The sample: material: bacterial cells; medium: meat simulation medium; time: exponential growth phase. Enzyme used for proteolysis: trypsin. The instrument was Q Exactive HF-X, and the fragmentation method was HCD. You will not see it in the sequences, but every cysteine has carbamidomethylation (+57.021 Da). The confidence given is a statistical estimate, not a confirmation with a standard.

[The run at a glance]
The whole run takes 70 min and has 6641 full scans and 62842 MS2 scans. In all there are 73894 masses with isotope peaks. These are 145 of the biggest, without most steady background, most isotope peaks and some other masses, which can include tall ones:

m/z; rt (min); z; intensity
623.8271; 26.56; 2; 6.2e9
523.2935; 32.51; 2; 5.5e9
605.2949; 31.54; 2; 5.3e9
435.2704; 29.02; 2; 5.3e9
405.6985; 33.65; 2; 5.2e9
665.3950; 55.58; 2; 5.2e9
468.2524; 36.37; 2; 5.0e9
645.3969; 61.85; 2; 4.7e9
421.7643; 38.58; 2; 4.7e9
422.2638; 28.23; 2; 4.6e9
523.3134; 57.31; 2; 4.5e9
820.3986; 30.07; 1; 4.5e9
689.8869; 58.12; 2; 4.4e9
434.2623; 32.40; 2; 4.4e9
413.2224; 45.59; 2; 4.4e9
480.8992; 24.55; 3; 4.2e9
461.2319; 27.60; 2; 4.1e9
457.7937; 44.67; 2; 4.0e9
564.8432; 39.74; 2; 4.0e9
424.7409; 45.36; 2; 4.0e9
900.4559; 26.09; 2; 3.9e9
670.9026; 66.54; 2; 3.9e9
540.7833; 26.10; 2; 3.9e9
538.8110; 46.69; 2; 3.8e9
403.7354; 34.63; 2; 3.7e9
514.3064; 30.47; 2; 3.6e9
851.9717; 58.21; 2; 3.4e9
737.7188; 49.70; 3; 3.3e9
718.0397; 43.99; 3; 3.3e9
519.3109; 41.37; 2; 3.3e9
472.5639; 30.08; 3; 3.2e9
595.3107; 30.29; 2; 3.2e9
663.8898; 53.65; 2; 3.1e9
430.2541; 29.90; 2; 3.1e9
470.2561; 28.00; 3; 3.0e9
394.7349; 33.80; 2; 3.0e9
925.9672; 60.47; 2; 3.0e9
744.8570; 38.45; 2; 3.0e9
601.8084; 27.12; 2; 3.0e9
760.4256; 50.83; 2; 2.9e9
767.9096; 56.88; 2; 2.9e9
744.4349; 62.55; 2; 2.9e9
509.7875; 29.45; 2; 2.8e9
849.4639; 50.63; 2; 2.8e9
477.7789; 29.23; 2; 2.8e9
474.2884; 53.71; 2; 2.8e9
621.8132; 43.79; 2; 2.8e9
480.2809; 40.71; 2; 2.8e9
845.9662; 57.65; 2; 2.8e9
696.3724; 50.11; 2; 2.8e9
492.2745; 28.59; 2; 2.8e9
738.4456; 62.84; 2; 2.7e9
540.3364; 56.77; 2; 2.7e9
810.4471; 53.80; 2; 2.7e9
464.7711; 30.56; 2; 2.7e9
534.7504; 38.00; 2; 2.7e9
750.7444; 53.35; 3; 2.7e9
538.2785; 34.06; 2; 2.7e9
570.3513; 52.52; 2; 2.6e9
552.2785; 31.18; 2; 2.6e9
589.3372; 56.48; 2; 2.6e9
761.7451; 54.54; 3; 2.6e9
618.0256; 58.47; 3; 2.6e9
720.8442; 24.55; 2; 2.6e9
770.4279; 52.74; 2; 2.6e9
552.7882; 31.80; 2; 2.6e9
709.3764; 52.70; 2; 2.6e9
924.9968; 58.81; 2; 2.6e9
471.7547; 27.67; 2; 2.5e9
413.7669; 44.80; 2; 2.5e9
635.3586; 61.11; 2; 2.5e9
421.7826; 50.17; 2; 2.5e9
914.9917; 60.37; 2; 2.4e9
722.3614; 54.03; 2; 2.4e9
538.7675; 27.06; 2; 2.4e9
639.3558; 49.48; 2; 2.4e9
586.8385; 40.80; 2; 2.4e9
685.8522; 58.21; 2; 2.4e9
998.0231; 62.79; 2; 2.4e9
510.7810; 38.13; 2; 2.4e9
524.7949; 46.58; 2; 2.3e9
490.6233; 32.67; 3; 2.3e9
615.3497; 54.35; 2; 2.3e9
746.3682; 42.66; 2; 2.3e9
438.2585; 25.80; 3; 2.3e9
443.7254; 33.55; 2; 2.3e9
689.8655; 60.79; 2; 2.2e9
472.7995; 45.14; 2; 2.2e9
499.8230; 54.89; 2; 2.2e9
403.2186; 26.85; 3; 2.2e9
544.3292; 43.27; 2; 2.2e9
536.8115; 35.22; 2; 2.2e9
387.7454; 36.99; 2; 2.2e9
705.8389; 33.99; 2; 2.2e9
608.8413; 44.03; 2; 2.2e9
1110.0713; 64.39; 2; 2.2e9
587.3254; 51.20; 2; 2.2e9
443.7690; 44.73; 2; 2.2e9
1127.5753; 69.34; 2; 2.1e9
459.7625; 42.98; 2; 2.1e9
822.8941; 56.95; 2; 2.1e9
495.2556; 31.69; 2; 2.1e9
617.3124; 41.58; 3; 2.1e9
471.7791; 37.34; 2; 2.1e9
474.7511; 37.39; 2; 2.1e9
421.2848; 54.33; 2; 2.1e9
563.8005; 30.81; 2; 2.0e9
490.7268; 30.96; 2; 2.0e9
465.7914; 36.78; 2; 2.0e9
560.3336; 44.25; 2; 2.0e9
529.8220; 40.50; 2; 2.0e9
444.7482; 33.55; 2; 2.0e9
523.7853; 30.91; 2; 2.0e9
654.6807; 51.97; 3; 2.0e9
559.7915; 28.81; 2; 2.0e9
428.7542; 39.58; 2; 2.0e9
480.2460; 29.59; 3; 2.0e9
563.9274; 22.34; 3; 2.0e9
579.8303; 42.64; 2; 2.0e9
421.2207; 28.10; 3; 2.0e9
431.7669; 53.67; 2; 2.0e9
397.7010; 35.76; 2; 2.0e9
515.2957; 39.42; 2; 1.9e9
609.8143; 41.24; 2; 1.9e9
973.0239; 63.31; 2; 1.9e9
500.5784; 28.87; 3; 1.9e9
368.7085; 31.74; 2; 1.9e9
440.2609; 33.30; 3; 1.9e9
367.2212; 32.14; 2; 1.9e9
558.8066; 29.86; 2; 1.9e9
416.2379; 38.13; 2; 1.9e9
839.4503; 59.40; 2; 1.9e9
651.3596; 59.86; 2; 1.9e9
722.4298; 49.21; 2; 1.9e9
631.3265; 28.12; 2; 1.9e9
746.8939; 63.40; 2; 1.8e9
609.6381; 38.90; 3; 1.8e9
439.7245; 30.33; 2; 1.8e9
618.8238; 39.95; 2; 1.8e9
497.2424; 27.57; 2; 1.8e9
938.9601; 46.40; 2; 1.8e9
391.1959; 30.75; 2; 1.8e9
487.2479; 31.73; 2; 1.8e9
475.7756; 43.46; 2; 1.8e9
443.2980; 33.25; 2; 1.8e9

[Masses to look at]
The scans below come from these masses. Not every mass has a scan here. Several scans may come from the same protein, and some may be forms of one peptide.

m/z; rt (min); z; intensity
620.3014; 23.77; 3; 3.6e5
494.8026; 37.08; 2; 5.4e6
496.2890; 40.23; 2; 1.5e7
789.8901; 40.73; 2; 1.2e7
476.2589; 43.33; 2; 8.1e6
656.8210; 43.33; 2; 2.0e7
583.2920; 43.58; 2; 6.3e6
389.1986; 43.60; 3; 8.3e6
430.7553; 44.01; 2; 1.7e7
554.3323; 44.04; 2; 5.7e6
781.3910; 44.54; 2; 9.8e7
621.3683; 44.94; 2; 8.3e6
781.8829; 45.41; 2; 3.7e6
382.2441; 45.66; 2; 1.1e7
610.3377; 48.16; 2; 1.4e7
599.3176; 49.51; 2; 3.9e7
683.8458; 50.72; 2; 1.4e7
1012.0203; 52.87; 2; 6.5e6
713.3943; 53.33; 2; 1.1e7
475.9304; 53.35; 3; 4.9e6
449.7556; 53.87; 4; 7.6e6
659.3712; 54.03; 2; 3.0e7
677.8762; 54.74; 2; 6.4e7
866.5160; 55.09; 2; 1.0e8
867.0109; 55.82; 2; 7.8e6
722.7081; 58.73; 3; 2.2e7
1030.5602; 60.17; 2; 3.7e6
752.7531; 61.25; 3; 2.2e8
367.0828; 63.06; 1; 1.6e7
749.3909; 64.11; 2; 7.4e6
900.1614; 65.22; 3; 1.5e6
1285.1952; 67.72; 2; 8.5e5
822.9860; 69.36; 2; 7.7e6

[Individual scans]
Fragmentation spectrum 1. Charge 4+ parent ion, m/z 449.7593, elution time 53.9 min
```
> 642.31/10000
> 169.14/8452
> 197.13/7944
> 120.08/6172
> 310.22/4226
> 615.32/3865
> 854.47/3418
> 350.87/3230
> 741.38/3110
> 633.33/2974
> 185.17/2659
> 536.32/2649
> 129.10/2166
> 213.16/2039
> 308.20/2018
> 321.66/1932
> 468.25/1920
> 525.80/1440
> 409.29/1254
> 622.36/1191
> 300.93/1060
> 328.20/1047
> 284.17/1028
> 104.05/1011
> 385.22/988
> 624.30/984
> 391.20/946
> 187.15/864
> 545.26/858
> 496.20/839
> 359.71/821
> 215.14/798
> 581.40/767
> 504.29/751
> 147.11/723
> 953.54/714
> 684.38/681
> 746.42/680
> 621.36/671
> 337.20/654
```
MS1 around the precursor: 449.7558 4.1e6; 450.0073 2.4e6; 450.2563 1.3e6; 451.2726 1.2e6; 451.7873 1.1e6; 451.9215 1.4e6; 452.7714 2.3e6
Proposed sequence: ELKDFLPVIVPCTHK
Conf.: high, 90%
Identified fragments: {"120.08": "immonium F", "129.10": "y1-H2O", "147.11": "y1", "169.14": "PV-CO internal", "185.17": "VI-CO internal", "197.13": "PV internal", "213.16": "VI internal", "215.14": "a2", "284.17": "y2", "310.22": "LPV internal", "321.66": "y5 2+", "350.87": "y9 3+", "385.22": "y3", "391.20": "KDF internal", "409.29": "PVIV internal", "468.25": "b4-H2O", "496.20": "PCTH internal", "504.29": "LKDF internal", "525.80": "y9 2+", "545.26": "y4", "615.32": "b5-H2O", "624.30": "y5-H2O", "633.33": "b5", "642.31": "y5", "741.38": "y6", "746.42": "b6", "854.47": "y7", "953.54": "y8"}

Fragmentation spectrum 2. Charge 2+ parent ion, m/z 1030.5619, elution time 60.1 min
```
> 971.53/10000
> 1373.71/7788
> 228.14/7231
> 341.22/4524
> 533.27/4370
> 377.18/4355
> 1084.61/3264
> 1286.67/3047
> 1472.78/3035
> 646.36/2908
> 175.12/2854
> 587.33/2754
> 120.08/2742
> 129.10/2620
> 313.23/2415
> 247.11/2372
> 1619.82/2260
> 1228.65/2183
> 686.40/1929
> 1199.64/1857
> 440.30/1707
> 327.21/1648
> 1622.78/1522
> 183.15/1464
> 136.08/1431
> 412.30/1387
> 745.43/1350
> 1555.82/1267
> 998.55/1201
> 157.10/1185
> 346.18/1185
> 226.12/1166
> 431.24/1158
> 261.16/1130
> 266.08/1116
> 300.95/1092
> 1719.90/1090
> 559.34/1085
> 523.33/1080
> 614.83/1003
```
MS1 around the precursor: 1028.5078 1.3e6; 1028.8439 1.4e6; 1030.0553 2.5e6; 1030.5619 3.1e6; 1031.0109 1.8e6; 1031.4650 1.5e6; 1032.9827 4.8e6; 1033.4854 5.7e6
Proposed sequence: no peptide assigned

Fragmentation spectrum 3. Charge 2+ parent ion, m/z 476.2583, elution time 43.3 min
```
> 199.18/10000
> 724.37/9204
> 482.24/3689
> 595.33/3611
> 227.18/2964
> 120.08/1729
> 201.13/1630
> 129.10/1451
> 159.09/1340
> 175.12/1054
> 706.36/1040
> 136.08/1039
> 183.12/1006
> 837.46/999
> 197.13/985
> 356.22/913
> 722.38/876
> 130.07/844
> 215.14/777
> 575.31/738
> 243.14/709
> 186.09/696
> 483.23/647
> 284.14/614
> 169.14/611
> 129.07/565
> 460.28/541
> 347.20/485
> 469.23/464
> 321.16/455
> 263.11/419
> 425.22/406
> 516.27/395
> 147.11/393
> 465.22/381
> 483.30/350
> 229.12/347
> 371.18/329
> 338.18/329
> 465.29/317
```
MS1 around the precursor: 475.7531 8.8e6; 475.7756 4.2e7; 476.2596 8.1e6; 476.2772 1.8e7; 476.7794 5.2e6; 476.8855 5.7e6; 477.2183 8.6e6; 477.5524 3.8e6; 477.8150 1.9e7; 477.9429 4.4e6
Proposed sequence: EVFDLAEK with an M+1 precursor
Conf.: moderate, 80%
Identified fragments: {"120.08": "immonium F", "129.10": "y1-H2O", "147.11": "y1", "201.13": "a2", "229.12": "b2", "347.20": "y3", "460.28": "y4", "575.31": "y5", "722.38": "y6"}

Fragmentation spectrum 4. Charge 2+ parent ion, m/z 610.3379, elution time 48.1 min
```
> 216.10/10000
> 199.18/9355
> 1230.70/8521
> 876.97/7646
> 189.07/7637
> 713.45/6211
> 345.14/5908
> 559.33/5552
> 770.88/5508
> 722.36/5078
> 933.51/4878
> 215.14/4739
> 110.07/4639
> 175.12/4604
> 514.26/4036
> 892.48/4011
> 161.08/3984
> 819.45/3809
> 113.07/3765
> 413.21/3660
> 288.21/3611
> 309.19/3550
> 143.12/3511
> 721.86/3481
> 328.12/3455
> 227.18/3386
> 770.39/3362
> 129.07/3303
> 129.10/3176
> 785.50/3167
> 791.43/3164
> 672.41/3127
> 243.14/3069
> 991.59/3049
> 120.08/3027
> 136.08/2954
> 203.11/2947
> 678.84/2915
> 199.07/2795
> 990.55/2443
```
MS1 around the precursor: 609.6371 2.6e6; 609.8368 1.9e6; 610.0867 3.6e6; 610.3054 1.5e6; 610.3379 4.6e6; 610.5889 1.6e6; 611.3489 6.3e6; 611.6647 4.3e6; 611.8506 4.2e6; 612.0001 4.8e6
Proposed sequence: VDITSVESITR
Conf.: high, 90%
Identified fragments: {"175.12": "y1", "791.43": "y7", "892.48": "y8"}

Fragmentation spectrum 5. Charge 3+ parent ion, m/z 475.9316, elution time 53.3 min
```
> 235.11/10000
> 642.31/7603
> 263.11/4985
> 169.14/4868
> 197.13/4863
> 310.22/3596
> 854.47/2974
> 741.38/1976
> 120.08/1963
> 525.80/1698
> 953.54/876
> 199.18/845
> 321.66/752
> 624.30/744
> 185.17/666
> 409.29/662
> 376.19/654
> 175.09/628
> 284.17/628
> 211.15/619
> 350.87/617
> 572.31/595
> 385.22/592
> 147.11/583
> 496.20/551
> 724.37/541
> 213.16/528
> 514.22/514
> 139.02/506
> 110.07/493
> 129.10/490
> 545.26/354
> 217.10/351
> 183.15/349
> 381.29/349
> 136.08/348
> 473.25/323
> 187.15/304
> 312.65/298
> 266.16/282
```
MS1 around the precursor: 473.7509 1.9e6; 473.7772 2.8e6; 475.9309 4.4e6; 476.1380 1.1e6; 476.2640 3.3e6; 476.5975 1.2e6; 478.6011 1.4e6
Relative to scan 1, the neutral mass is about 370.24 Da lighter. Recurring here: scan 1's y4, y5, y5 2+, y6, y7, y8, y9 2+ and y9 3+. Shifted by that mass: scan 1's b6 to 376.19 (b3 here).
Proposed sequence: DFLPVIVPCTHK
Conf.: very high, 99%
Identified fragments: {"110.07": "immonium H", "120.08": "immonium F", "129.10": "y1-H2O", "147.11": "y1", "169.14": "PV-CO internal", "183.15": "LP-CO internal", "185.17": "VI-CO internal", "197.13": "PV internal", "211.15": "LP internal", "213.16": "VI internal", "235.11": "a2", "263.11": "b2", "266.16": "y2-H2O", "284.17": "y2", "310.22": "LPV internal", "312.65": "y5-H2O 2+", "321.66": "y5 2+", "350.87": "y9 3+", "376.19": "b3", "385.22": "y3", "409.29": "PVIV internal", "473.25": "b4", "496.20": "PCTH internal", "525.80": "y9 2+", "545.26": "y4", "572.31": "b5", "624.30": "y5-H2O", "642.31": "y5", "741.38": "y6", "854.47": "y7", "953.54": "y8"}

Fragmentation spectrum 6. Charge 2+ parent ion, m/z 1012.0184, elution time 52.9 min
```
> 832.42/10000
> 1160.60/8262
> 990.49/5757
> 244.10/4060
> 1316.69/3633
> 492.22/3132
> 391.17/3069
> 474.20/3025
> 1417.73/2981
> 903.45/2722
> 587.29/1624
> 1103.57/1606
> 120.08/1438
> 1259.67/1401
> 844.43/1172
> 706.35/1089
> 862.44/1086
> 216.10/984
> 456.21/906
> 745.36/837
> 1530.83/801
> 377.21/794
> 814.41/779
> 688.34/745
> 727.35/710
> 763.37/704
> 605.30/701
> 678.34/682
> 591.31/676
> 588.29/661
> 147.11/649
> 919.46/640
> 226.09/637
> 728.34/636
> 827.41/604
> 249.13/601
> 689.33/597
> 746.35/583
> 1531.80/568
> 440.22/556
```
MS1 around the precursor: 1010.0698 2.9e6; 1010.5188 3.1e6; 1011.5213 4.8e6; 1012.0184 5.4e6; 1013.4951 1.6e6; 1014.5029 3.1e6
Proposed sequence: NEFTLTGVGISAPGSVDTEK with an M+1 precursor
Conf.: very high, 99%
Identified fragments: {"120.08": "immonium F", "147.11": "y1", "216.10": "a2", "226.09": "b2-H2O", "244.10": "b2", "249.13": "FT internal", "377.21": "y3", "391.17": "b3", "456.21": "PGSVD internal", "474.20": "b4-H2O", "587.29": "b5-H2O", "591.31": "y5", "605.30": "b5", "678.34": "y6", "688.34": "b6-H2O", "689.33": "b6-NH3", "706.35": "b6", "745.36": "b7-H2O", "746.35": "b7-NH3", "763.37": "b7", "814.41": "y8-H2O", "832.42": "y8", "844.43": "b8-H2O", "862.44": "b8", "903.45": "y9", "919.46": "b9", "990.49": "y10", "1103.57": "y11", "1160.60": "y12", "1259.67": "y13", "1316.69": "y14", "1417.73": "y15", "1530.83": "y16"}

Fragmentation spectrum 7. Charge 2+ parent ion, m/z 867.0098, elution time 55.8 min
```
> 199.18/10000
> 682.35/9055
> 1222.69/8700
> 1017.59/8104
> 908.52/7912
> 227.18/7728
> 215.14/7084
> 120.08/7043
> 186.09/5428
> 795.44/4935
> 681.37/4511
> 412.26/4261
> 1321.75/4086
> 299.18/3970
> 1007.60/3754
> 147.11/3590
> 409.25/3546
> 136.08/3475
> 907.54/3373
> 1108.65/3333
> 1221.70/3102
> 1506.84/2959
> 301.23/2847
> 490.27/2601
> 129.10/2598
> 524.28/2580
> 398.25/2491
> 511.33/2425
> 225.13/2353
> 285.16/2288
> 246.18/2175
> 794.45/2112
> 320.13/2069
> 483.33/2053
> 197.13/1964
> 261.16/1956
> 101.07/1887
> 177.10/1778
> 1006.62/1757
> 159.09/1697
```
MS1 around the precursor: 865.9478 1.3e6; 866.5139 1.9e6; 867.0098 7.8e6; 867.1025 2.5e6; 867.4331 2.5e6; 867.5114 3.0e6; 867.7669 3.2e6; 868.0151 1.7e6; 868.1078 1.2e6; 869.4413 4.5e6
Proposed sequence: LLGQVNTVLIGTN[Deamidated]YVK
Conf.: very high, 99%
Identified fragments: {"101.07": "immonium Q", "129.10": "y1-H2O", "136.08": "immonium Y", "147.11": "y1", "186.09": "GQ internal", "199.18": "a2", "227.18": "b2", "246.18": "y2", "285.16": "GQV internal", "299.18": "LGQ internal", "398.25": "LGQV internal", "409.25": "y3", "412.26": "b4", "483.33": "a5", "511.33": "b5", "524.28": "y4", "682.35": "y6", "795.44": "y7", "908.52": "y8", "1007.60": "y9", "1108.65": "y10", "1222.69": "y11", "1321.75": "y12", "1506.84": "y14"}

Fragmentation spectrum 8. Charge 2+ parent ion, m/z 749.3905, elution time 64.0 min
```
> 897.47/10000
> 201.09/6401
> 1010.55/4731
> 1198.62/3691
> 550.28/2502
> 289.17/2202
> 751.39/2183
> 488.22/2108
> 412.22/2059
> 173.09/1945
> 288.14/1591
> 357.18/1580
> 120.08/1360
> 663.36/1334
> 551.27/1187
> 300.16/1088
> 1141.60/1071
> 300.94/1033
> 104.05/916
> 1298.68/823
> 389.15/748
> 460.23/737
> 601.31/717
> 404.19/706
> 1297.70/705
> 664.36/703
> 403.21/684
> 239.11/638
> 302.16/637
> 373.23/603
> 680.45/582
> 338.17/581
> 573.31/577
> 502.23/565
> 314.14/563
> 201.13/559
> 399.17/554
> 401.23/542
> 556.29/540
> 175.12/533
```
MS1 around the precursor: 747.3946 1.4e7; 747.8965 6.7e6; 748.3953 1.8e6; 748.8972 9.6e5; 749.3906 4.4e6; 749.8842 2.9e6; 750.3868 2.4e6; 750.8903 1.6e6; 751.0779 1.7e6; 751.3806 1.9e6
Proposed sequence: AEVGMIFSIFNGGR
Conf.: very high, 99%
Identified fragments: {"104.05": "immonium M", "120.08": "immonium F", "173.09": "a2", "175.12": "y1", "201.09": "b2", "201.13": "SI internal", "288.14": "VGM internal", "289.17": "y3", "300.16": "b3", "302.16": "GMI internal", "357.18": "b4", "401.23": "VGMI internal", "403.21": "y4", "460.23": "a5", "488.22": "b5", "550.28": "y5", "573.31": "a6", "601.31": "b6", "663.36": "y6", "897.47": "y8", "1010.55": "y9", "1141.60": "y10", "1198.62": "y11", "1297.70": "y12"}

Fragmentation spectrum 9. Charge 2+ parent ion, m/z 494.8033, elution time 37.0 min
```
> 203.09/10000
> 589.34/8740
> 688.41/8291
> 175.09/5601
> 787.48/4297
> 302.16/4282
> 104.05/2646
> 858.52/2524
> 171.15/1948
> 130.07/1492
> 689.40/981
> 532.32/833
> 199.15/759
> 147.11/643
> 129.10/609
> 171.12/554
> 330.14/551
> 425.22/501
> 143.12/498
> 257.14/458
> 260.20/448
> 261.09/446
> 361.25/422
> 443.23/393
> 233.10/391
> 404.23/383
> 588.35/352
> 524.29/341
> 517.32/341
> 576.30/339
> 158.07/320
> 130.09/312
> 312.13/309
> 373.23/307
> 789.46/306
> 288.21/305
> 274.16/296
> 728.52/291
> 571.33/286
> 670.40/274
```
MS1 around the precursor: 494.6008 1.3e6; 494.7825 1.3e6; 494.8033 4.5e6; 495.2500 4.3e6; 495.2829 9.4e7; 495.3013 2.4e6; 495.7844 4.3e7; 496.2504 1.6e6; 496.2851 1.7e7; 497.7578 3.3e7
Proposed sequence: MEIVAGLKK
Conf.: high, 90%
Identified fragments: {"104.05": "immonium M", "129.10": "y1-H2O", "130.09": "y1-NH3", "147.11": "y1", "233.10": "a2", "261.09": "b2"}

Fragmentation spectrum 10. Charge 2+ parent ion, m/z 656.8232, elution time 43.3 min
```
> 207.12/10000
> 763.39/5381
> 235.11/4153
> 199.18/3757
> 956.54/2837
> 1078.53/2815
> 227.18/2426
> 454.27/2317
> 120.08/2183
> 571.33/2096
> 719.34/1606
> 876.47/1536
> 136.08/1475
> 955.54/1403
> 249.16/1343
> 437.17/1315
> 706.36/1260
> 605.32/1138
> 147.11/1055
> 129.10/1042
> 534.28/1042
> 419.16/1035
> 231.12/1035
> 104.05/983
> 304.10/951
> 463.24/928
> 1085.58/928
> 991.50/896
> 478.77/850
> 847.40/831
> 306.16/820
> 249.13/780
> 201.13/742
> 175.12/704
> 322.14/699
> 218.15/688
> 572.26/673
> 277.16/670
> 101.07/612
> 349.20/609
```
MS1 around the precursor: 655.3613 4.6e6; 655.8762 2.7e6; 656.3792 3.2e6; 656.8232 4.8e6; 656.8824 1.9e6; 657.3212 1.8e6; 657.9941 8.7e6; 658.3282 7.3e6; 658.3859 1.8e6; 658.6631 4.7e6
Proposed sequence: SFSDLGTAANMAK
Conf.: very high, 99%
Identified fragments: {"104.05": "immonium M", "120.08": "immonium F", "129.10": "y1-H2O", "147.11": "y1", "201.13": "y2-NH3", "207.12": "a2", "218.15": "y2", "235.11": "b2", "322.14": "b3", "349.20": "y3", "419.16": "b4-H2O", "437.17": "b4", "463.24": "y4", "534.28": "y5", "605.32": "y6", "706.36": "y7", "763.39": "y8", "876.47": "y9", "991.50": "y10", "1078.53": "y11"}

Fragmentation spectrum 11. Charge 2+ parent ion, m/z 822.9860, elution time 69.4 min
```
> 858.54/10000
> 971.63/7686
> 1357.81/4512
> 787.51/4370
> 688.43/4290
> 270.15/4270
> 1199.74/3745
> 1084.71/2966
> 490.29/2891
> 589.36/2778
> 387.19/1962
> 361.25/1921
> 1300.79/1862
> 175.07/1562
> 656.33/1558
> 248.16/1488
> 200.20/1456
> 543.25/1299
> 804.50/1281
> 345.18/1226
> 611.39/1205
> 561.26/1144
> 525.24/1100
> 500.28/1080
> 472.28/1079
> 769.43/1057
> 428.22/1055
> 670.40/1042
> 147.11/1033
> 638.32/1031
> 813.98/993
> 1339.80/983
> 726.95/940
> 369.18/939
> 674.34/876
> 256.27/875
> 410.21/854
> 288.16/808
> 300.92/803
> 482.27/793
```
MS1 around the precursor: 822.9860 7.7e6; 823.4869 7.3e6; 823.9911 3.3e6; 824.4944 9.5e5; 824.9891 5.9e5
Proposed sequence: SSLGTDLLAVVVELTK
Conf.: very high, 99%
Identified fragments: {"147.11": "y1", "175.07": "b2", "248.16": "y2", "270.15": "b3-H2O", "288.16": "b3", "345.18": "b4", "361.25": "y3", "387.19": "LGTD internal", "428.22": "b5-H2O", "472.28": "y4-H2O", "490.29": "y4", "543.25": "b6-H2O", "561.26": "b6", "589.36": "y5", "656.33": "b7-H2O", "674.34": "b7", "688.43": "y6", "726.95": "y14-H2O 2+", "769.43": "b8-H2O", "787.51": "y7", "813.98": "p-H2O 2+", "858.54": "y8", "971.63": "y9", "1084.71": "y10", "1199.74": "y11", "1300.79": "y12", "1339.80": "y13-H2O", "1357.81": "y13"}

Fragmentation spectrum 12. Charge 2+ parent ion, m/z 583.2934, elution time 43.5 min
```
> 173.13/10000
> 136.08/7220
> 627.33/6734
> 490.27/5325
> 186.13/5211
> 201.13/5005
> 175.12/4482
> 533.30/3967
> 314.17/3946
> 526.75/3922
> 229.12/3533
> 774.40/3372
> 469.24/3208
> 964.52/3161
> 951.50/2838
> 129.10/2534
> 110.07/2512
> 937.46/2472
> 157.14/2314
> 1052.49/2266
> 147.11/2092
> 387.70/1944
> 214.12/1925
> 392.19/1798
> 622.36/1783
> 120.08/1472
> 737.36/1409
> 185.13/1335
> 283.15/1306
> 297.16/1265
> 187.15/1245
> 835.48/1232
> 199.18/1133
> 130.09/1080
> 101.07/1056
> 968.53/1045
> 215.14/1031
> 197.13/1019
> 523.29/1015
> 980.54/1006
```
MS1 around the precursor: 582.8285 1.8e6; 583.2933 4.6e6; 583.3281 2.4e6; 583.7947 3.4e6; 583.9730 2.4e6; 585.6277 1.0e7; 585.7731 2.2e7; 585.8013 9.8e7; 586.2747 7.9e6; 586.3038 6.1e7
Proposed sequence: IDYFHSLDR
Conf.: very high, 99%
Identified fragments: {"110.07": "immonium H", "120.08": "immonium F", "136.08": "immonium Y", "175.12": "y1", "201.13": "a2", "229.12": "b2", "314.17": "y5 2+", "387.70": "y6 2+", "392.19": "b3", "469.24": "y7 2+", "490.27": "y4", "526.75": "y8 2+", "627.33": "y5", "774.40": "y6", "937.46": "y7", "1052.49": "y8"}

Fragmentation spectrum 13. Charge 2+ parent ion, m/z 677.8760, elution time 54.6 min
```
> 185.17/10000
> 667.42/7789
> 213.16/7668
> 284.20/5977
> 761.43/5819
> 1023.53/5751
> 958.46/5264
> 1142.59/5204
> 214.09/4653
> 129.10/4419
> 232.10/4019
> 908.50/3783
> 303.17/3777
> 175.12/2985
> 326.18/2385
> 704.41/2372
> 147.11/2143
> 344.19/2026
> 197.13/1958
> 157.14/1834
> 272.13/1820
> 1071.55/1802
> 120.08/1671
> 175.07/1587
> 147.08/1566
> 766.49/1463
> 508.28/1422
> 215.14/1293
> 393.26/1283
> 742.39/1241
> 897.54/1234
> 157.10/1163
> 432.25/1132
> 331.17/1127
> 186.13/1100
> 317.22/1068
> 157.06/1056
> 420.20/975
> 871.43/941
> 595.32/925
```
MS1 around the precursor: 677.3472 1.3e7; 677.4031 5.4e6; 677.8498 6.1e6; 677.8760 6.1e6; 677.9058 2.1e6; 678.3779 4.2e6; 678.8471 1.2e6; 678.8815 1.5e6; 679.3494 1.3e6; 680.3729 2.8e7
Proposed sequence: IVAISEFYDVAK
Conf.: very high, 99%
Identified fragments: {"120.08": "immonium F", "129.10": "y1-H2O", "147.11": "y1", "185.17": "a2", "213.16": "b2", "284.20": "b3", "317.22": "y3", "432.25": "y4", "595.32": "y5", "742.39": "y6", "871.43": "y7", "958.46": "y8", "1071.55": "y9", "1142.59": "y10"}

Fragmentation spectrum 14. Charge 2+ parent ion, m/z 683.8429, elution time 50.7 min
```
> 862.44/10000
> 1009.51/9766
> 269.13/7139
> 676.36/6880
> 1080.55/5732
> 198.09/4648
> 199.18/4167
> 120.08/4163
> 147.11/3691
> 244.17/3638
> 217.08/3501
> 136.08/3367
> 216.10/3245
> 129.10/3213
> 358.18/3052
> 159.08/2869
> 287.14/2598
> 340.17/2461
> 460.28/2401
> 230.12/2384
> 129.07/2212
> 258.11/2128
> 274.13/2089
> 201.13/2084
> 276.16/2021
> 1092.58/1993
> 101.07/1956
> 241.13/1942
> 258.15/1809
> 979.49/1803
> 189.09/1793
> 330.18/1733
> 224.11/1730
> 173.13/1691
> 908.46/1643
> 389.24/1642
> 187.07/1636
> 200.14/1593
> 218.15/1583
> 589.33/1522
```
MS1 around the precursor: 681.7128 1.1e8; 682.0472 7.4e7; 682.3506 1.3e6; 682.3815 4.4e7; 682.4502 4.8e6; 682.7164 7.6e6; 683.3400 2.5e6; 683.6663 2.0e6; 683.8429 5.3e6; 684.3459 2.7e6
Proposed sequence: GASAAFWSEAIEK
Conf.: very high, 99%
Identified fragments: {"101.07": "a2", "120.08": "immonium F", "129.07": "b2", "129.10": "y1-H2O", "147.11": "y1", "159.08": "AS internal", "189.09": "SE-CO internal", "198.09": "b3-H2O", "216.10": "b3", "217.08": "SE internal", "230.12": "ASA internal", "258.15": "y2-H2O", "269.13": "b4-H2O", "276.16": "y2", "287.14": "b4", "330.18": "a5", "340.17": "b5-H2O", "358.18": "b5", "389.24": "y3", "460.28": "y4", "589.33": "y5", "676.36": "y6", "862.44": "y7", "1009.51": "y8", "1080.55": "y9"}

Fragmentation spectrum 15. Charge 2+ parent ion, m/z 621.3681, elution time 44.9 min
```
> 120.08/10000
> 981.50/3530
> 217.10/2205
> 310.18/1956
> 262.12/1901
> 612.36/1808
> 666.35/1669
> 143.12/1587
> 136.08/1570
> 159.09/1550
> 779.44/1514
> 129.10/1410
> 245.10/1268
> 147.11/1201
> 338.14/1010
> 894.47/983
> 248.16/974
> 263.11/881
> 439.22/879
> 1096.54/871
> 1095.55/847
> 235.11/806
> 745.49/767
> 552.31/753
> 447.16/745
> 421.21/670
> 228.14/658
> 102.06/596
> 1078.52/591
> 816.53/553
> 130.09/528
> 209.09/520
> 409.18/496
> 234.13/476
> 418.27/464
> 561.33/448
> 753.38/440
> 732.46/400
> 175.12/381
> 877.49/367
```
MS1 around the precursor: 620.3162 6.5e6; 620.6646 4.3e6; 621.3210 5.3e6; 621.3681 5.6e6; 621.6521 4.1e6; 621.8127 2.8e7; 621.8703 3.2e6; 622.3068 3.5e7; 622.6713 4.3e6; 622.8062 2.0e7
Proposed sequence: QPEAATLIAVTK
Conf.: high, 90%
Identified fragments: {"102.06": "immonium E", "129.10": "y1-H2O", "130.09": "y1-NH3", "147.11": "y1", "209.09": "b2-NH3", "248.16": "y2", "338.14": "b3-NH3", "409.18": "b4-NH3", "418.27": "y4", "612.36": "p-H2O 2+", "745.49": "y7", "816.53": "y8", "877.49": "b9-H2O"}
Looks chimeric with: FNSDINLEYK [z=2] - b2 262.12, y2 310.18, y3 439.22, y4 552.31, y5 666.35, y6 779.44, y7 894.47, y8 981.50, y9 1095.55

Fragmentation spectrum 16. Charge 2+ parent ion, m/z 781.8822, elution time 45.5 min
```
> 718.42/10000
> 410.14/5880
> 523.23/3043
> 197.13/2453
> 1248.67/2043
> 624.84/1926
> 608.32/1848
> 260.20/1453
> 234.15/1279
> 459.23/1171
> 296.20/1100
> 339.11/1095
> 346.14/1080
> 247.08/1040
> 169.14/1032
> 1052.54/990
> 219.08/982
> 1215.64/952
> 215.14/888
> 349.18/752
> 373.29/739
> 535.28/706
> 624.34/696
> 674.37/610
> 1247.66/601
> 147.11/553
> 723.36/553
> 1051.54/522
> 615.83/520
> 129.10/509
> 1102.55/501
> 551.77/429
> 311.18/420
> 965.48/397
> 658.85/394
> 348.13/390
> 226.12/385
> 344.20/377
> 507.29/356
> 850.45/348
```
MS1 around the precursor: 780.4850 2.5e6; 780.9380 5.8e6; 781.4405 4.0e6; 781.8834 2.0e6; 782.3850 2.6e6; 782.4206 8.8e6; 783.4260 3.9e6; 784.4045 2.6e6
Proposed sequence: DMTPQDNLISVN[Deamidated]SK
Conf.: high, 90%
Identified fragments: {"129.10": "y1-H2O", "147.11": "y1", "219.08": "a2", "234.15": "y2", "247.08": "b2", "348.13": "b3", "349.18": "y3", "535.28": "y5", "608.32": "y11 2+", "658.85": "y12 2+", "1215.64": "y11"}

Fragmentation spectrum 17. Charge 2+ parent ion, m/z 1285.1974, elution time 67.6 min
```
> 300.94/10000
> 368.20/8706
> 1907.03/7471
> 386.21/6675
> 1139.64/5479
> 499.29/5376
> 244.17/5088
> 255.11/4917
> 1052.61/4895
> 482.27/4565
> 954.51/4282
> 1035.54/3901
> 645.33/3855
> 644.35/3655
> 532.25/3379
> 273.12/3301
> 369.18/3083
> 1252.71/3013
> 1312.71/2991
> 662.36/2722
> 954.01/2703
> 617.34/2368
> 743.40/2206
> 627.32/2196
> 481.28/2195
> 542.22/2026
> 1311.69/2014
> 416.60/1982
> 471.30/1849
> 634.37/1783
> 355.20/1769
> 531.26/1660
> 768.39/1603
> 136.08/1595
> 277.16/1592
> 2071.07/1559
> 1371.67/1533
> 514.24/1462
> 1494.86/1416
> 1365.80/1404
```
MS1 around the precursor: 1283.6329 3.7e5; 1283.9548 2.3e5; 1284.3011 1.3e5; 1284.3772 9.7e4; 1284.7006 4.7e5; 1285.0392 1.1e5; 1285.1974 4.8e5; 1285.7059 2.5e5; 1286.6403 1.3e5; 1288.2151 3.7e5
Proposed sequence: NGTLIYPGEEELLSPLVQELEPK with an M+1 precursor
Conf.: very high, 99%
Identified fragments: {"136.08": "immonium Y", "244.17": "y2", "255.11": "b3-H2O", "273.12": "b3", "277.16": "IY internal", "355.20": "y3-H2O", "368.20": "b4-H2O", "369.18": "b4-NH3", "386.21": "b4", "471.30": "a5", "481.28": "b5-H2O", "482.27": "b5-NH3", "499.29": "b5", "542.22": "PGEEE internal", "634.37": "a6", "644.35": "b6-H2O", "645.33": "b6-NH3", "662.36": "b6", "743.40": "y6", "954.01": "y17 2+", "954.51": "y17 2+ isotope", "1035.54": "y18 2+", "1052.61": "y9", "1139.64": "y10", "1252.71": "y11", "1365.80": "y12", "1494.86": "y13", "1907.03": "y17"}

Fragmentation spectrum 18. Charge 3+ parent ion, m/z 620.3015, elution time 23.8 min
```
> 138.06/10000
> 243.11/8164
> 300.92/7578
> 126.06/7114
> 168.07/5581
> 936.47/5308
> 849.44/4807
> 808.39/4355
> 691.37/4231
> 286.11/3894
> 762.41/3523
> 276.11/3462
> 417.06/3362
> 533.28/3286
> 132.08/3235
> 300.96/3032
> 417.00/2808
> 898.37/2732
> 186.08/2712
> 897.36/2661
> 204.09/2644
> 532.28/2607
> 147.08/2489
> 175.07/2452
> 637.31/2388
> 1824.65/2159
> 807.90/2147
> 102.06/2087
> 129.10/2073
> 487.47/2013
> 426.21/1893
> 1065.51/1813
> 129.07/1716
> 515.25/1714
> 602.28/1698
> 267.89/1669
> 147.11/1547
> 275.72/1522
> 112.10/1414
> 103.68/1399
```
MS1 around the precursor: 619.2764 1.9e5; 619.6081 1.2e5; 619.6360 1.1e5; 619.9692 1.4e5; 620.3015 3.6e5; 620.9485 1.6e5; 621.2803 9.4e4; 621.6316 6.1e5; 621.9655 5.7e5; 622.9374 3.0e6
Proposed sequence: no reliable match

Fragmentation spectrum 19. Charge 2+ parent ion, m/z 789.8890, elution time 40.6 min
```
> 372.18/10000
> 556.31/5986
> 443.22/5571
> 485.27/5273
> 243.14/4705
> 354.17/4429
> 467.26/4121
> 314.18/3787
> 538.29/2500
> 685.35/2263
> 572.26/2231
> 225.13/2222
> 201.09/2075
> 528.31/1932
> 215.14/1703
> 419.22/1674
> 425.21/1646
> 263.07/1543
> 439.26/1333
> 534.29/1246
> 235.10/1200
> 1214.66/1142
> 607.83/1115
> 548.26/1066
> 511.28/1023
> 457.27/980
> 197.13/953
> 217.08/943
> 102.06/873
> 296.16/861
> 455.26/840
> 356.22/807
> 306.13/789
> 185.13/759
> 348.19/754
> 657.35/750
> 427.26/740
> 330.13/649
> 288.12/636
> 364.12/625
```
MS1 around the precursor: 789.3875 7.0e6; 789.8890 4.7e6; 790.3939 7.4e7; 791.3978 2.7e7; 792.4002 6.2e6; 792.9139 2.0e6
Proposed sequence: DM[Oxidation]TPQDNLISVNSK with an M+1 precursor
Conf.: low, 50%
Identified fragments: {"263.07": "b2", "348.19": "y3", "364.12": "b3", "534.29": "y5", "607.83": "y11 2+", "1214.66": "y11"}

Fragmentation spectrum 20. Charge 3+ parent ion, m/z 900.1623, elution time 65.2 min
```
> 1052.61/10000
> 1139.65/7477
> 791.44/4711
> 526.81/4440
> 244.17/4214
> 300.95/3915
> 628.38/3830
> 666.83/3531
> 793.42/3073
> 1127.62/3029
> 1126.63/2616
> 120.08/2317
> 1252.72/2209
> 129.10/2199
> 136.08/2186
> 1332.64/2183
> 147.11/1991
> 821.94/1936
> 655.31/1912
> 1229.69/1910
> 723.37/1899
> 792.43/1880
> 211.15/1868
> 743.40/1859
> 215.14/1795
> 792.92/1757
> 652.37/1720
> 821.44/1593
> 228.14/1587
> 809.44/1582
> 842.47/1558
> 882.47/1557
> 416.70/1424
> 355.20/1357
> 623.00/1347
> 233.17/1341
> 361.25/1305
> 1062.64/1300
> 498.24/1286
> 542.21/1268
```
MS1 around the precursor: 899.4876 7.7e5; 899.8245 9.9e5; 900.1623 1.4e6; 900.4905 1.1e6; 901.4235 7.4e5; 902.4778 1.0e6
Proposed sequence: KN[Deamidated]GTLIYPGEEELLSPLVQELEPK with an M+1 precursor
Conf.: high, 90%
Identified fragments: {"129.10": "y1-H2O", "136.08": "immonium Y", "147.11": "y1", "211.15": "PL internal", "215.14": "TL internal", "228.14": "VQ internal", "244.17": "y2", "355.20": "y3-H2O", "526.81": "y9 2+", "542.21": "PGEEE internal", "628.38": "b6", "666.83": "b12 2+", "723.37": "b13 2+", "743.40": "y6", "791.44": "b7", "842.47": "y7", "1052.61": "y9", "1139.65": "y10", "1252.72": "y11", "1332.64": "b12"}

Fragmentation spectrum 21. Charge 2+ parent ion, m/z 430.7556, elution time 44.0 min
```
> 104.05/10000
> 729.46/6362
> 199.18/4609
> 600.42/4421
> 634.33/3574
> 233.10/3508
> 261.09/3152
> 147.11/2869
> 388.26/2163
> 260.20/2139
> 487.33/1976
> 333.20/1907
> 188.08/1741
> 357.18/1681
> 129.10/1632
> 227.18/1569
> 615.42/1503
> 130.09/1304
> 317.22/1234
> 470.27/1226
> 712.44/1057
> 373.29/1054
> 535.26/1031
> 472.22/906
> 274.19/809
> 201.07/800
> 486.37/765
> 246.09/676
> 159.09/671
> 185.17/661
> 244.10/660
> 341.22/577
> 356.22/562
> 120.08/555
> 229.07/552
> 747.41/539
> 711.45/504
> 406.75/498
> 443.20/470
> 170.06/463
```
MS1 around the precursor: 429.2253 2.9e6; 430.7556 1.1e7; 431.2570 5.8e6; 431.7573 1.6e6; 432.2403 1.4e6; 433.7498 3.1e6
Proposed sequence: MNELLLK
Conf.: low, 50%
Runners-up: MEIVAGLK, very low, 35%
Identified fragments for the first candidate: {"104.05": "immonium M", "129.10": "y1-H2O", "130.09": "y1-NH3", "147.11": "y1", "199.18": "LL-CO internal", "227.18": "LL internal", "229.07": "b2-NH3", "244.10": "NE internal", "246.09": "b2", "260.20": "y2", "356.22": "ELL internal", "357.18": "NEL internal", "373.29": "y3", "470.27": "NELL internal", "486.37": "y4", "615.42": "y5", "711.45": "y6-H2O", "712.44": "y6-NH3", "729.46": "y6"}

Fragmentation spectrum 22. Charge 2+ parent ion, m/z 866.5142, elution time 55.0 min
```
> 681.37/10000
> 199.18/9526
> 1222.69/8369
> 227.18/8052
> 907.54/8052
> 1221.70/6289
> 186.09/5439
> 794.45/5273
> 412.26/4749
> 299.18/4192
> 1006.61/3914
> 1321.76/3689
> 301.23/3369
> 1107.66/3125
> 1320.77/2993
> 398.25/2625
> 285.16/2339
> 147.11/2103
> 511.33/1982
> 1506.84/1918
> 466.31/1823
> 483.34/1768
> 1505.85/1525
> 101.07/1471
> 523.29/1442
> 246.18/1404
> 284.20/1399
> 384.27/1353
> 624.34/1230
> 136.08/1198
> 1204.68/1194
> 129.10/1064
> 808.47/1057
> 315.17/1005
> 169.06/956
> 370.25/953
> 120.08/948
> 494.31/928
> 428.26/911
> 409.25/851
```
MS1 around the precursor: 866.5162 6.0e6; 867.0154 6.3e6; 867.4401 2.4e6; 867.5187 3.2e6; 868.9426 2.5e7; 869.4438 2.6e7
Against scan 7, this peptide measures about 0.99 Da lighter. Shared peaks include that scan's b2, b4, b5, y1, y2 and y3. Moved by the same mass: that scan's y4 to 523.29, y6 to 681.37, y7 to 794.45, y8 to 907.54, y9 to 1006.61.
Proposed sequence: LLGQVNTVLIGTNYVK
Conf.: very high, 99%
Identified fragments: {"101.07": "immonium Q", "129.10": "y1-H2O", "136.08": "immonium Y", "147.11": "y1", "186.09": "GQ internal", "199.18": "a2", "227.18": "b2", "246.18": "y2", "284.20": "b3", "285.16": "GQV internal", "299.18": "LGQ internal", "315.17": "VNT internal", "384.27": "a4", "398.25": "LGQV internal", "409.25": "y3", "412.26": "b4", "428.26": "NTVL internal", "483.34": "a5", "494.31": "b5-NH3", "511.33": "b5", "523.29": "y4", "624.34": "y5", "681.37": "y6", "794.45": "y7", "808.47": "b8-NH3", "907.54": "y8", "1006.61": "y9", "1107.66": "y10", "1204.68": "y11-NH3", "1221.70": "y11", "1222.69": "y11 isotope", "1320.77": "y12", "1321.76": "y12 isotope", "1505.85": "y14"}

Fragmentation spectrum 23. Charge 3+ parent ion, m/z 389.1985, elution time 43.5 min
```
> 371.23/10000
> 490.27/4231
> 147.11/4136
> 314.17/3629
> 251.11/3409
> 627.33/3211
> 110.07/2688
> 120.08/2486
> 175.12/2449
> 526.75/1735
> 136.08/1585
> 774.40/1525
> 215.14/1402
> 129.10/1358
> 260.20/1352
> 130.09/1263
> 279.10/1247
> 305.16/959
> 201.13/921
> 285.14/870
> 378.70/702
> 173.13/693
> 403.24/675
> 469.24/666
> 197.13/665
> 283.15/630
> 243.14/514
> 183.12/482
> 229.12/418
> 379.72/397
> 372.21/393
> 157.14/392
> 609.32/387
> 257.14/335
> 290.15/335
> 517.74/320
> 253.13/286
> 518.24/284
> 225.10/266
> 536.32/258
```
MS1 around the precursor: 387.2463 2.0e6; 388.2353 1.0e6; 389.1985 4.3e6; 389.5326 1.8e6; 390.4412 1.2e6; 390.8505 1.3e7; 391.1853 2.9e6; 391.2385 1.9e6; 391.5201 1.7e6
The same neutral mass as scan 12, at another charge and at about the same time. The peaks in common include that scan's b2, y1, y4, y5, y5 2+, y6, y7 2+ and y8 2+.
Proposed sequence: IDYFHSLDR
Conf.: very high, 99%
Identified fragments: {"110.07": "immonium H", "120.08": "immonium F", "136.08": "immonium Y", "175.12": "y1", "201.13": "a2", "225.10": "HS internal", "229.12": "b2", "251.11": "DY-CO internal", "257.14": "FH-CO internal", "279.10": "DY internal", "285.14": "FH internal", "290.15": "y2", "305.16": "y5-H2O 2+", "314.17": "y5 2+", "378.70": "y6-H2O 2+", "403.24": "y3", "469.24": "y7 2+", "490.27": "y4", "517.74": "y8-H2O 2+", "518.24": "y8-NH3 2+", "526.75": "y8 2+", "609.32": "y5-H2O", "627.33": "y5", "774.40": "y6"}

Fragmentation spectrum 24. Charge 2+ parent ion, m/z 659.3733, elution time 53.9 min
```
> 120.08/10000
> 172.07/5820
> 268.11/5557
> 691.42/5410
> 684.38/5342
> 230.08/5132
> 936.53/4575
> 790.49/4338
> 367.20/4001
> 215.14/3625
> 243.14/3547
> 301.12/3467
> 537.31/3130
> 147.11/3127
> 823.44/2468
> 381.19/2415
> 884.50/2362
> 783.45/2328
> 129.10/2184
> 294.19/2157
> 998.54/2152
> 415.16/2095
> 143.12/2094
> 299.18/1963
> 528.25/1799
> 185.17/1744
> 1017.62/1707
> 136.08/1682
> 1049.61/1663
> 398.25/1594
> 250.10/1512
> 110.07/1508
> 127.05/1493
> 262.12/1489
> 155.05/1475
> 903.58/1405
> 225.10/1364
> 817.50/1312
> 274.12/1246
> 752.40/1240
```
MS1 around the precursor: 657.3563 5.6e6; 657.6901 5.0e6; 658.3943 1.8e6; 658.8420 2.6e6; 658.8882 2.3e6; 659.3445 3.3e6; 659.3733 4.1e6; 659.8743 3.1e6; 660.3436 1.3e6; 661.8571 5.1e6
Proposed sequence: NDANLVGAVAVFK
Conf.: very high, 99%
Identified fragments: {"120.08": "immonium F", "129.10": "y1-H2O", "147.11": "y1", "230.08": "b2", "294.19": "y2", "299.18": "ANL internal", "301.12": "b3", "398.25": "ANLV internal", "415.16": "b4", "528.25": "b5", "691.42": "y7", "790.49": "y8", "903.58": "y9", "1017.62": "y10"}
Looks chimeric with: GNFNTVFGIGYK [z=2] - b2 172.07, y3 367.20, y5 537.31, y6 684.38, y7 783.45, y8 884.50, y9 998.54

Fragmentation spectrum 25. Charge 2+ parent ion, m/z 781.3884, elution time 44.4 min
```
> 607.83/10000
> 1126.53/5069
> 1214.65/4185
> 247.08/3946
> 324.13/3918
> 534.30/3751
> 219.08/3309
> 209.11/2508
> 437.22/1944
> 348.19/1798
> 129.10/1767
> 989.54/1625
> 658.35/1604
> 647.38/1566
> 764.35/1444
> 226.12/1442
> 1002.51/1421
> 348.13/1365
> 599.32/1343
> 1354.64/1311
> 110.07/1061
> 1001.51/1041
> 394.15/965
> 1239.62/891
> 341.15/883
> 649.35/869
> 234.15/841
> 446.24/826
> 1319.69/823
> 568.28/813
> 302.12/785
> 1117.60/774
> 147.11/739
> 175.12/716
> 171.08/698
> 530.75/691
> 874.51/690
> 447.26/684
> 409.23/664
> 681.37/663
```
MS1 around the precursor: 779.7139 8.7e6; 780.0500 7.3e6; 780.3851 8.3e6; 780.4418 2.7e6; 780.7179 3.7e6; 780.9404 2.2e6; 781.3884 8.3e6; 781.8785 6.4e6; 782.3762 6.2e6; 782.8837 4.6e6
Against scan 16, this peptide measures about 0.99 Da lighter. The peaks in common include that scan's b2, b3, y1 and y2. Shifted by that mass, divided by the ion's charge: that scan's y3 to 348.19, y5 to 534.30, y11 to 1214.65, y11 2+ to 607.83, y12 2+ to 658.35.
Proposed sequence: DMTPQDNLISVNSK
Conf.: very high, 99%
Identified fragments: {"129.10": "y1-H2O", "147.11": "y1", "219.08": "a2", "226.12": "PQ internal", "234.15": "y2", "247.08": "b2", "341.15": "PQD internal", "348.13": "b3", "348.19": "y3", "447.26": "y4", "534.30": "y5", "568.28": "PQDNL internal", "599.32": "y11-NH3 2+", "607.83": "y11 2+", "647.38": "y6", "649.35": "y12-H2O 2+", "658.35": "y12 2+", "681.37": "PQDNLI internal", "874.51": "y8", "989.54": "y9", "1117.60": "y10", "1214.65": "y11"}

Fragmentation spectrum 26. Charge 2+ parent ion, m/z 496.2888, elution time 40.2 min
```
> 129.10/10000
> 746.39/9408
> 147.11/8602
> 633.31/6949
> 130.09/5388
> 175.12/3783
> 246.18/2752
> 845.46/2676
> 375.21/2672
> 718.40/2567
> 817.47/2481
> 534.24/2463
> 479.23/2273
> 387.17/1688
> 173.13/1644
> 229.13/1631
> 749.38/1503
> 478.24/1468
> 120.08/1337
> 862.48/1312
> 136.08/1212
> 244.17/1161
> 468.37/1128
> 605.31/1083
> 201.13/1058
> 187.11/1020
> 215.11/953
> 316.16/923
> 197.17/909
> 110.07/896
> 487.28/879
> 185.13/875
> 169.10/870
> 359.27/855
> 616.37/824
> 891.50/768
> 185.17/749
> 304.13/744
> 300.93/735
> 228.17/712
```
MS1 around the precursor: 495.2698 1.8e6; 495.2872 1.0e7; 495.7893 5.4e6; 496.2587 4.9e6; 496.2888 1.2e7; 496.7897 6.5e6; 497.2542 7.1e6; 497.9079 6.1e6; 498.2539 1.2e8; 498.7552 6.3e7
Proposed sequence: RDDFVLVK
Conf.: very high, 99%
Identified fragments: {"120.08": "immonium F", "129.10": "y1-H2O", "130.09": "y1-NH3", "147.11": "y1", "228.17": "y2-H2O", "246.18": "y2", "359.27": "y3", "387.17": "b3", "534.24": "b4", "605.31": "a5", "633.31": "b5", "718.40": "a6", "746.39": "b6", "817.47": "a7", "845.46": "b7"}

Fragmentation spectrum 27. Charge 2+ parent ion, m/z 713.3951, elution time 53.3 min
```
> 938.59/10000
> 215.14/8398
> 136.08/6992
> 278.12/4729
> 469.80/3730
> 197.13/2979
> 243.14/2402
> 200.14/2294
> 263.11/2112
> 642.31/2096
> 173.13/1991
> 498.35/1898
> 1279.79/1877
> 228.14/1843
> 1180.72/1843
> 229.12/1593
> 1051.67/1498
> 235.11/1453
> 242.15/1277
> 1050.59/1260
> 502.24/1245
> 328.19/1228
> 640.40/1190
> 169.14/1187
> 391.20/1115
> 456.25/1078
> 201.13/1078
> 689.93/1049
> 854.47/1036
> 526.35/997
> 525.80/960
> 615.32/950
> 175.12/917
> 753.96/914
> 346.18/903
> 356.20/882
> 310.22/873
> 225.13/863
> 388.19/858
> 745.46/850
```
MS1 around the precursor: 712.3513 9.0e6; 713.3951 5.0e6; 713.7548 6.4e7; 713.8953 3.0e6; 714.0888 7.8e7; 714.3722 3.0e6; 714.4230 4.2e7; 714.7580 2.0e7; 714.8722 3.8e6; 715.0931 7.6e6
The same neutral mass as scan 5, at another charge and at about the same time. The peaks in common include that scan's b2, y5, y7 and y9 2+.
Proposed sequence: DFLPVIVPCTHK
Conf.: high, 90%
Identified fragments: {"235.11": "a2", "263.11": "b2", "525.80": "y9 2+", "642.31": "y5", "854.47": "y7", "1050.59": "y9"}
Looks chimeric with: EIYNIQVVEIPTNKPIIR [z=3] - y1 175.12, b2 243.14, y4 498.35, y8 938.59, y9 1051.67, y10 1180.72, y11 1279.79

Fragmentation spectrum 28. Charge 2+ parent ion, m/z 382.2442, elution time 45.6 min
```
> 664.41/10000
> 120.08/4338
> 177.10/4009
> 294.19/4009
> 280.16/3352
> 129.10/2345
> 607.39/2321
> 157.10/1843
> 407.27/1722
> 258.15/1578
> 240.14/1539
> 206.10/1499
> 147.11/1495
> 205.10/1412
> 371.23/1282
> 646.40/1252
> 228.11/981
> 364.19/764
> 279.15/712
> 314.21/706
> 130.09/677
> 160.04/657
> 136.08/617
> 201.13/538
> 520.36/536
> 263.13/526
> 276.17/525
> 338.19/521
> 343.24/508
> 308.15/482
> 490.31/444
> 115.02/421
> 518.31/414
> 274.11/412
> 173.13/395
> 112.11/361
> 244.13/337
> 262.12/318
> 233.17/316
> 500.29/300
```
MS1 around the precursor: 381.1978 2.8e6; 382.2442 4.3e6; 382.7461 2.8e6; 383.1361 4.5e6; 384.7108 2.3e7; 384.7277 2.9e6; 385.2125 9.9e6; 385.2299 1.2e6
Proposed sequence: VGSLLFK
Conf.: very high, 99%
Identified fragments: {"120.08": "immonium F", "129.10": "a2", "130.09": "y1-NH3", "147.11": "y1", "157.10": "b2", "173.13": "SL-CO internal", "201.13": "SL internal", "240.14": "GSL-H2O internal", "244.13": "b3", "258.15": "GSL internal", "276.17": "y2-H2O", "294.19": "y2", "314.21": "SLL internal", "371.23": "GSLL internal", "407.27": "y3", "520.36": "y4", "607.39": "y5", "646.40": "y6-H2O", "664.41": "y6"}

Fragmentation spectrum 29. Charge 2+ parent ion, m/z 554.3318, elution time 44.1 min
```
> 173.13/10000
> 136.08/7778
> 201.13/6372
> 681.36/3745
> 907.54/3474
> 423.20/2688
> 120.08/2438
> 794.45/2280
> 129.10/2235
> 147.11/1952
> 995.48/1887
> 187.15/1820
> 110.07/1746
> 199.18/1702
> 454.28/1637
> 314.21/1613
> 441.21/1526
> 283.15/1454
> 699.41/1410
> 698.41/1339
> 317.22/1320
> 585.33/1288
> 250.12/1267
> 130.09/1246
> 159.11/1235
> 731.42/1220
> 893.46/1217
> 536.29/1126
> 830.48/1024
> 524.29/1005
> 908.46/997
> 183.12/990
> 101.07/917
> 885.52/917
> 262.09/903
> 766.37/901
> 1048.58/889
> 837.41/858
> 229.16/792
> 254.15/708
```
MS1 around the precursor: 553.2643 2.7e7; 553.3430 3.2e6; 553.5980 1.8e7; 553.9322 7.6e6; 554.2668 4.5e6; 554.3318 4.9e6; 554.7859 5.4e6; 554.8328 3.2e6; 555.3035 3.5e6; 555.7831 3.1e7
Compared with scan 22, the neutral mass is about 624.36 Da lighter. Shared peaks include scan 22's y1, y6, y7 and y8.
Proposed sequence: TVLIGTNYVK
Conf.: very high, 99%
Identified fragments: {"129.10": "y1-H2O", "130.09": "y1-NH3", "136.08": "immonium Y", "147.11": "y1", "173.13": "a2", "183.12": "b2-H2O", "201.13": "b2", "229.16": "y2-NH3", "314.21": "b3", "681.36": "y6", "699.41": "b7", "794.45": "y7", "907.54": "y8"}

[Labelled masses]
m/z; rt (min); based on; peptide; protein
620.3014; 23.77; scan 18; unassigned; -
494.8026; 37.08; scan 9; MEIVAGLKK; murF
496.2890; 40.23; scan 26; RDDFVLVK; murF
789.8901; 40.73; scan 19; DM[Oxidation]TPQDNLISVNSK with an M+1 precursor (uncertain); Short chain dehydrogenase (A0AAW9K4E1), if the peptide is right
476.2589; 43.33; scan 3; EVFDLAEK with an M+1 precursor (uncertain); ROK family protein (A0AAW9K737), if the peptide is right
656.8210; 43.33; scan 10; SFSDLGTAANMAK; ROK family protein (A0AAW9K737)
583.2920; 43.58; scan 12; IDYFHSLDR; Pyridoxal phosphate homeostasis protein (A0AAW9K5Z9)
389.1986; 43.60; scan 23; IDYFHSLDR; Pyridoxal phosphate homeostasis protein (A0AAW9K5Z9)
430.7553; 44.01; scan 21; MNELLLK (uncertain); -
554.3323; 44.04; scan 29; TVLIGTNYVK; Short chain dehydrogenase (A0AAW9K4E1)
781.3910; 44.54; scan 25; DMTPQDNLISVNSK; Short chain dehydrogenase (A0AAW9K4E1)
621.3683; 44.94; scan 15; QPEAATLIAVTK; Pyridoxal phosphate homeostasis protein (A0AAW9K5Z9)
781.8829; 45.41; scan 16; DMTPQDNLISVN[Deamidated]SK; Short chain dehydrogenase (A0AAW9K4E1)
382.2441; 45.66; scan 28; VGSLLFK; Pyridoxal phosphate homeostasis protein (A0AAW9K5Z9)
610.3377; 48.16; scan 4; VDITSVESITR; Short chain dehydrogenase (A0AAW9K4E1)
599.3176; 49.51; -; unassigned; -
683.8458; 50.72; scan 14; GASAAFWSEAIEK; murF
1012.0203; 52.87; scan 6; NEFTLTGVGISAPGSVDTEK with an M+1 precursor; ROK family protein (A0AAW9K737)
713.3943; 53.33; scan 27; DFLPVIVPCTHK; ROK family protein (A0AAW9K737)
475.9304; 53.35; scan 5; DFLPVIVPCTHK; ROK family protein (A0AAW9K737)
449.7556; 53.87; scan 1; ELKDFLPVIVPCTHK; ROK family protein (A0AAW9K737)
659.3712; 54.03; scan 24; NDANLVGAVAVFK; ROK family protein (A0AAW9K737)
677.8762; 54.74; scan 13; IVAISEFYDVAK; DUF975 family protein (A0AAW9JSH1)
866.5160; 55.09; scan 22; LLGQVNTVLIGTNYVK; Short chain dehydrogenase (A0AAW9K4E1)
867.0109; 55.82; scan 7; LLGQVNTVLIGTN[Deamidated]YVK; Short chain dehydrogenase (A0AAW9K4E1)
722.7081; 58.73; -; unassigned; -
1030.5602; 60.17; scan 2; unassigned; -
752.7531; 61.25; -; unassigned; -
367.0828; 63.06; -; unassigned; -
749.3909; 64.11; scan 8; AEVGMIFSIFNGGR; DUF975 family protein (A0AAW9JSH1)
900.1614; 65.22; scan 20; KN[Deamidated]GTLIYPGEEELLSPLVQELEPK with an M+1 precursor; murF
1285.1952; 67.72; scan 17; NGTLIYPGEEELLSPLVQELEPK with an M+1 precursor; murF
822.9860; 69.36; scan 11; SSLGTDLLAVVVELTK; murF

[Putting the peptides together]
- Scans 1, 5, 6, 10, 24 and 27: 5 peptides of ROK family protein (RAK27_10315, A0AAW9K737). These scans cover residues 51-70, 164-176 and 257-284 of its 291 residues. Scan 3 may belong here too.
- Scans 4, 7, 16, 22, 25 and 29: 4 peptides of Short chain dehydrogenase (RAK27_00845, A0AAW9K4E1). These scans cover residues 39-49 and 74-103 of its 200 residues. Scan 19 may belong here too.
- Scans 8 and 13: 2 peptides of DUF975 family protein (RAK27_07350, A0AAW9JSH1). These scans cover residues 79-92 and 235-246 of its 255 residues.
- Scans 9, 11, 14, 17, 20 and 26: 6 peptides of UDP-N-acetylmuramoyl-tripeptide--D-alanyl-D-alanine ligase (murF, A0AAW9K2V8). These scans cover residues 63-75, 208-239 and 435-458 of its 458 residues.
- Scans 12, 15, 23 and 28: 3 peptides of Pyridoxal phosphate homeostasis protein (RAK27_15930, A0AAW9K5Z9). These scans cover residues 24-35, 93-101 and 217-223 of its 223 residues.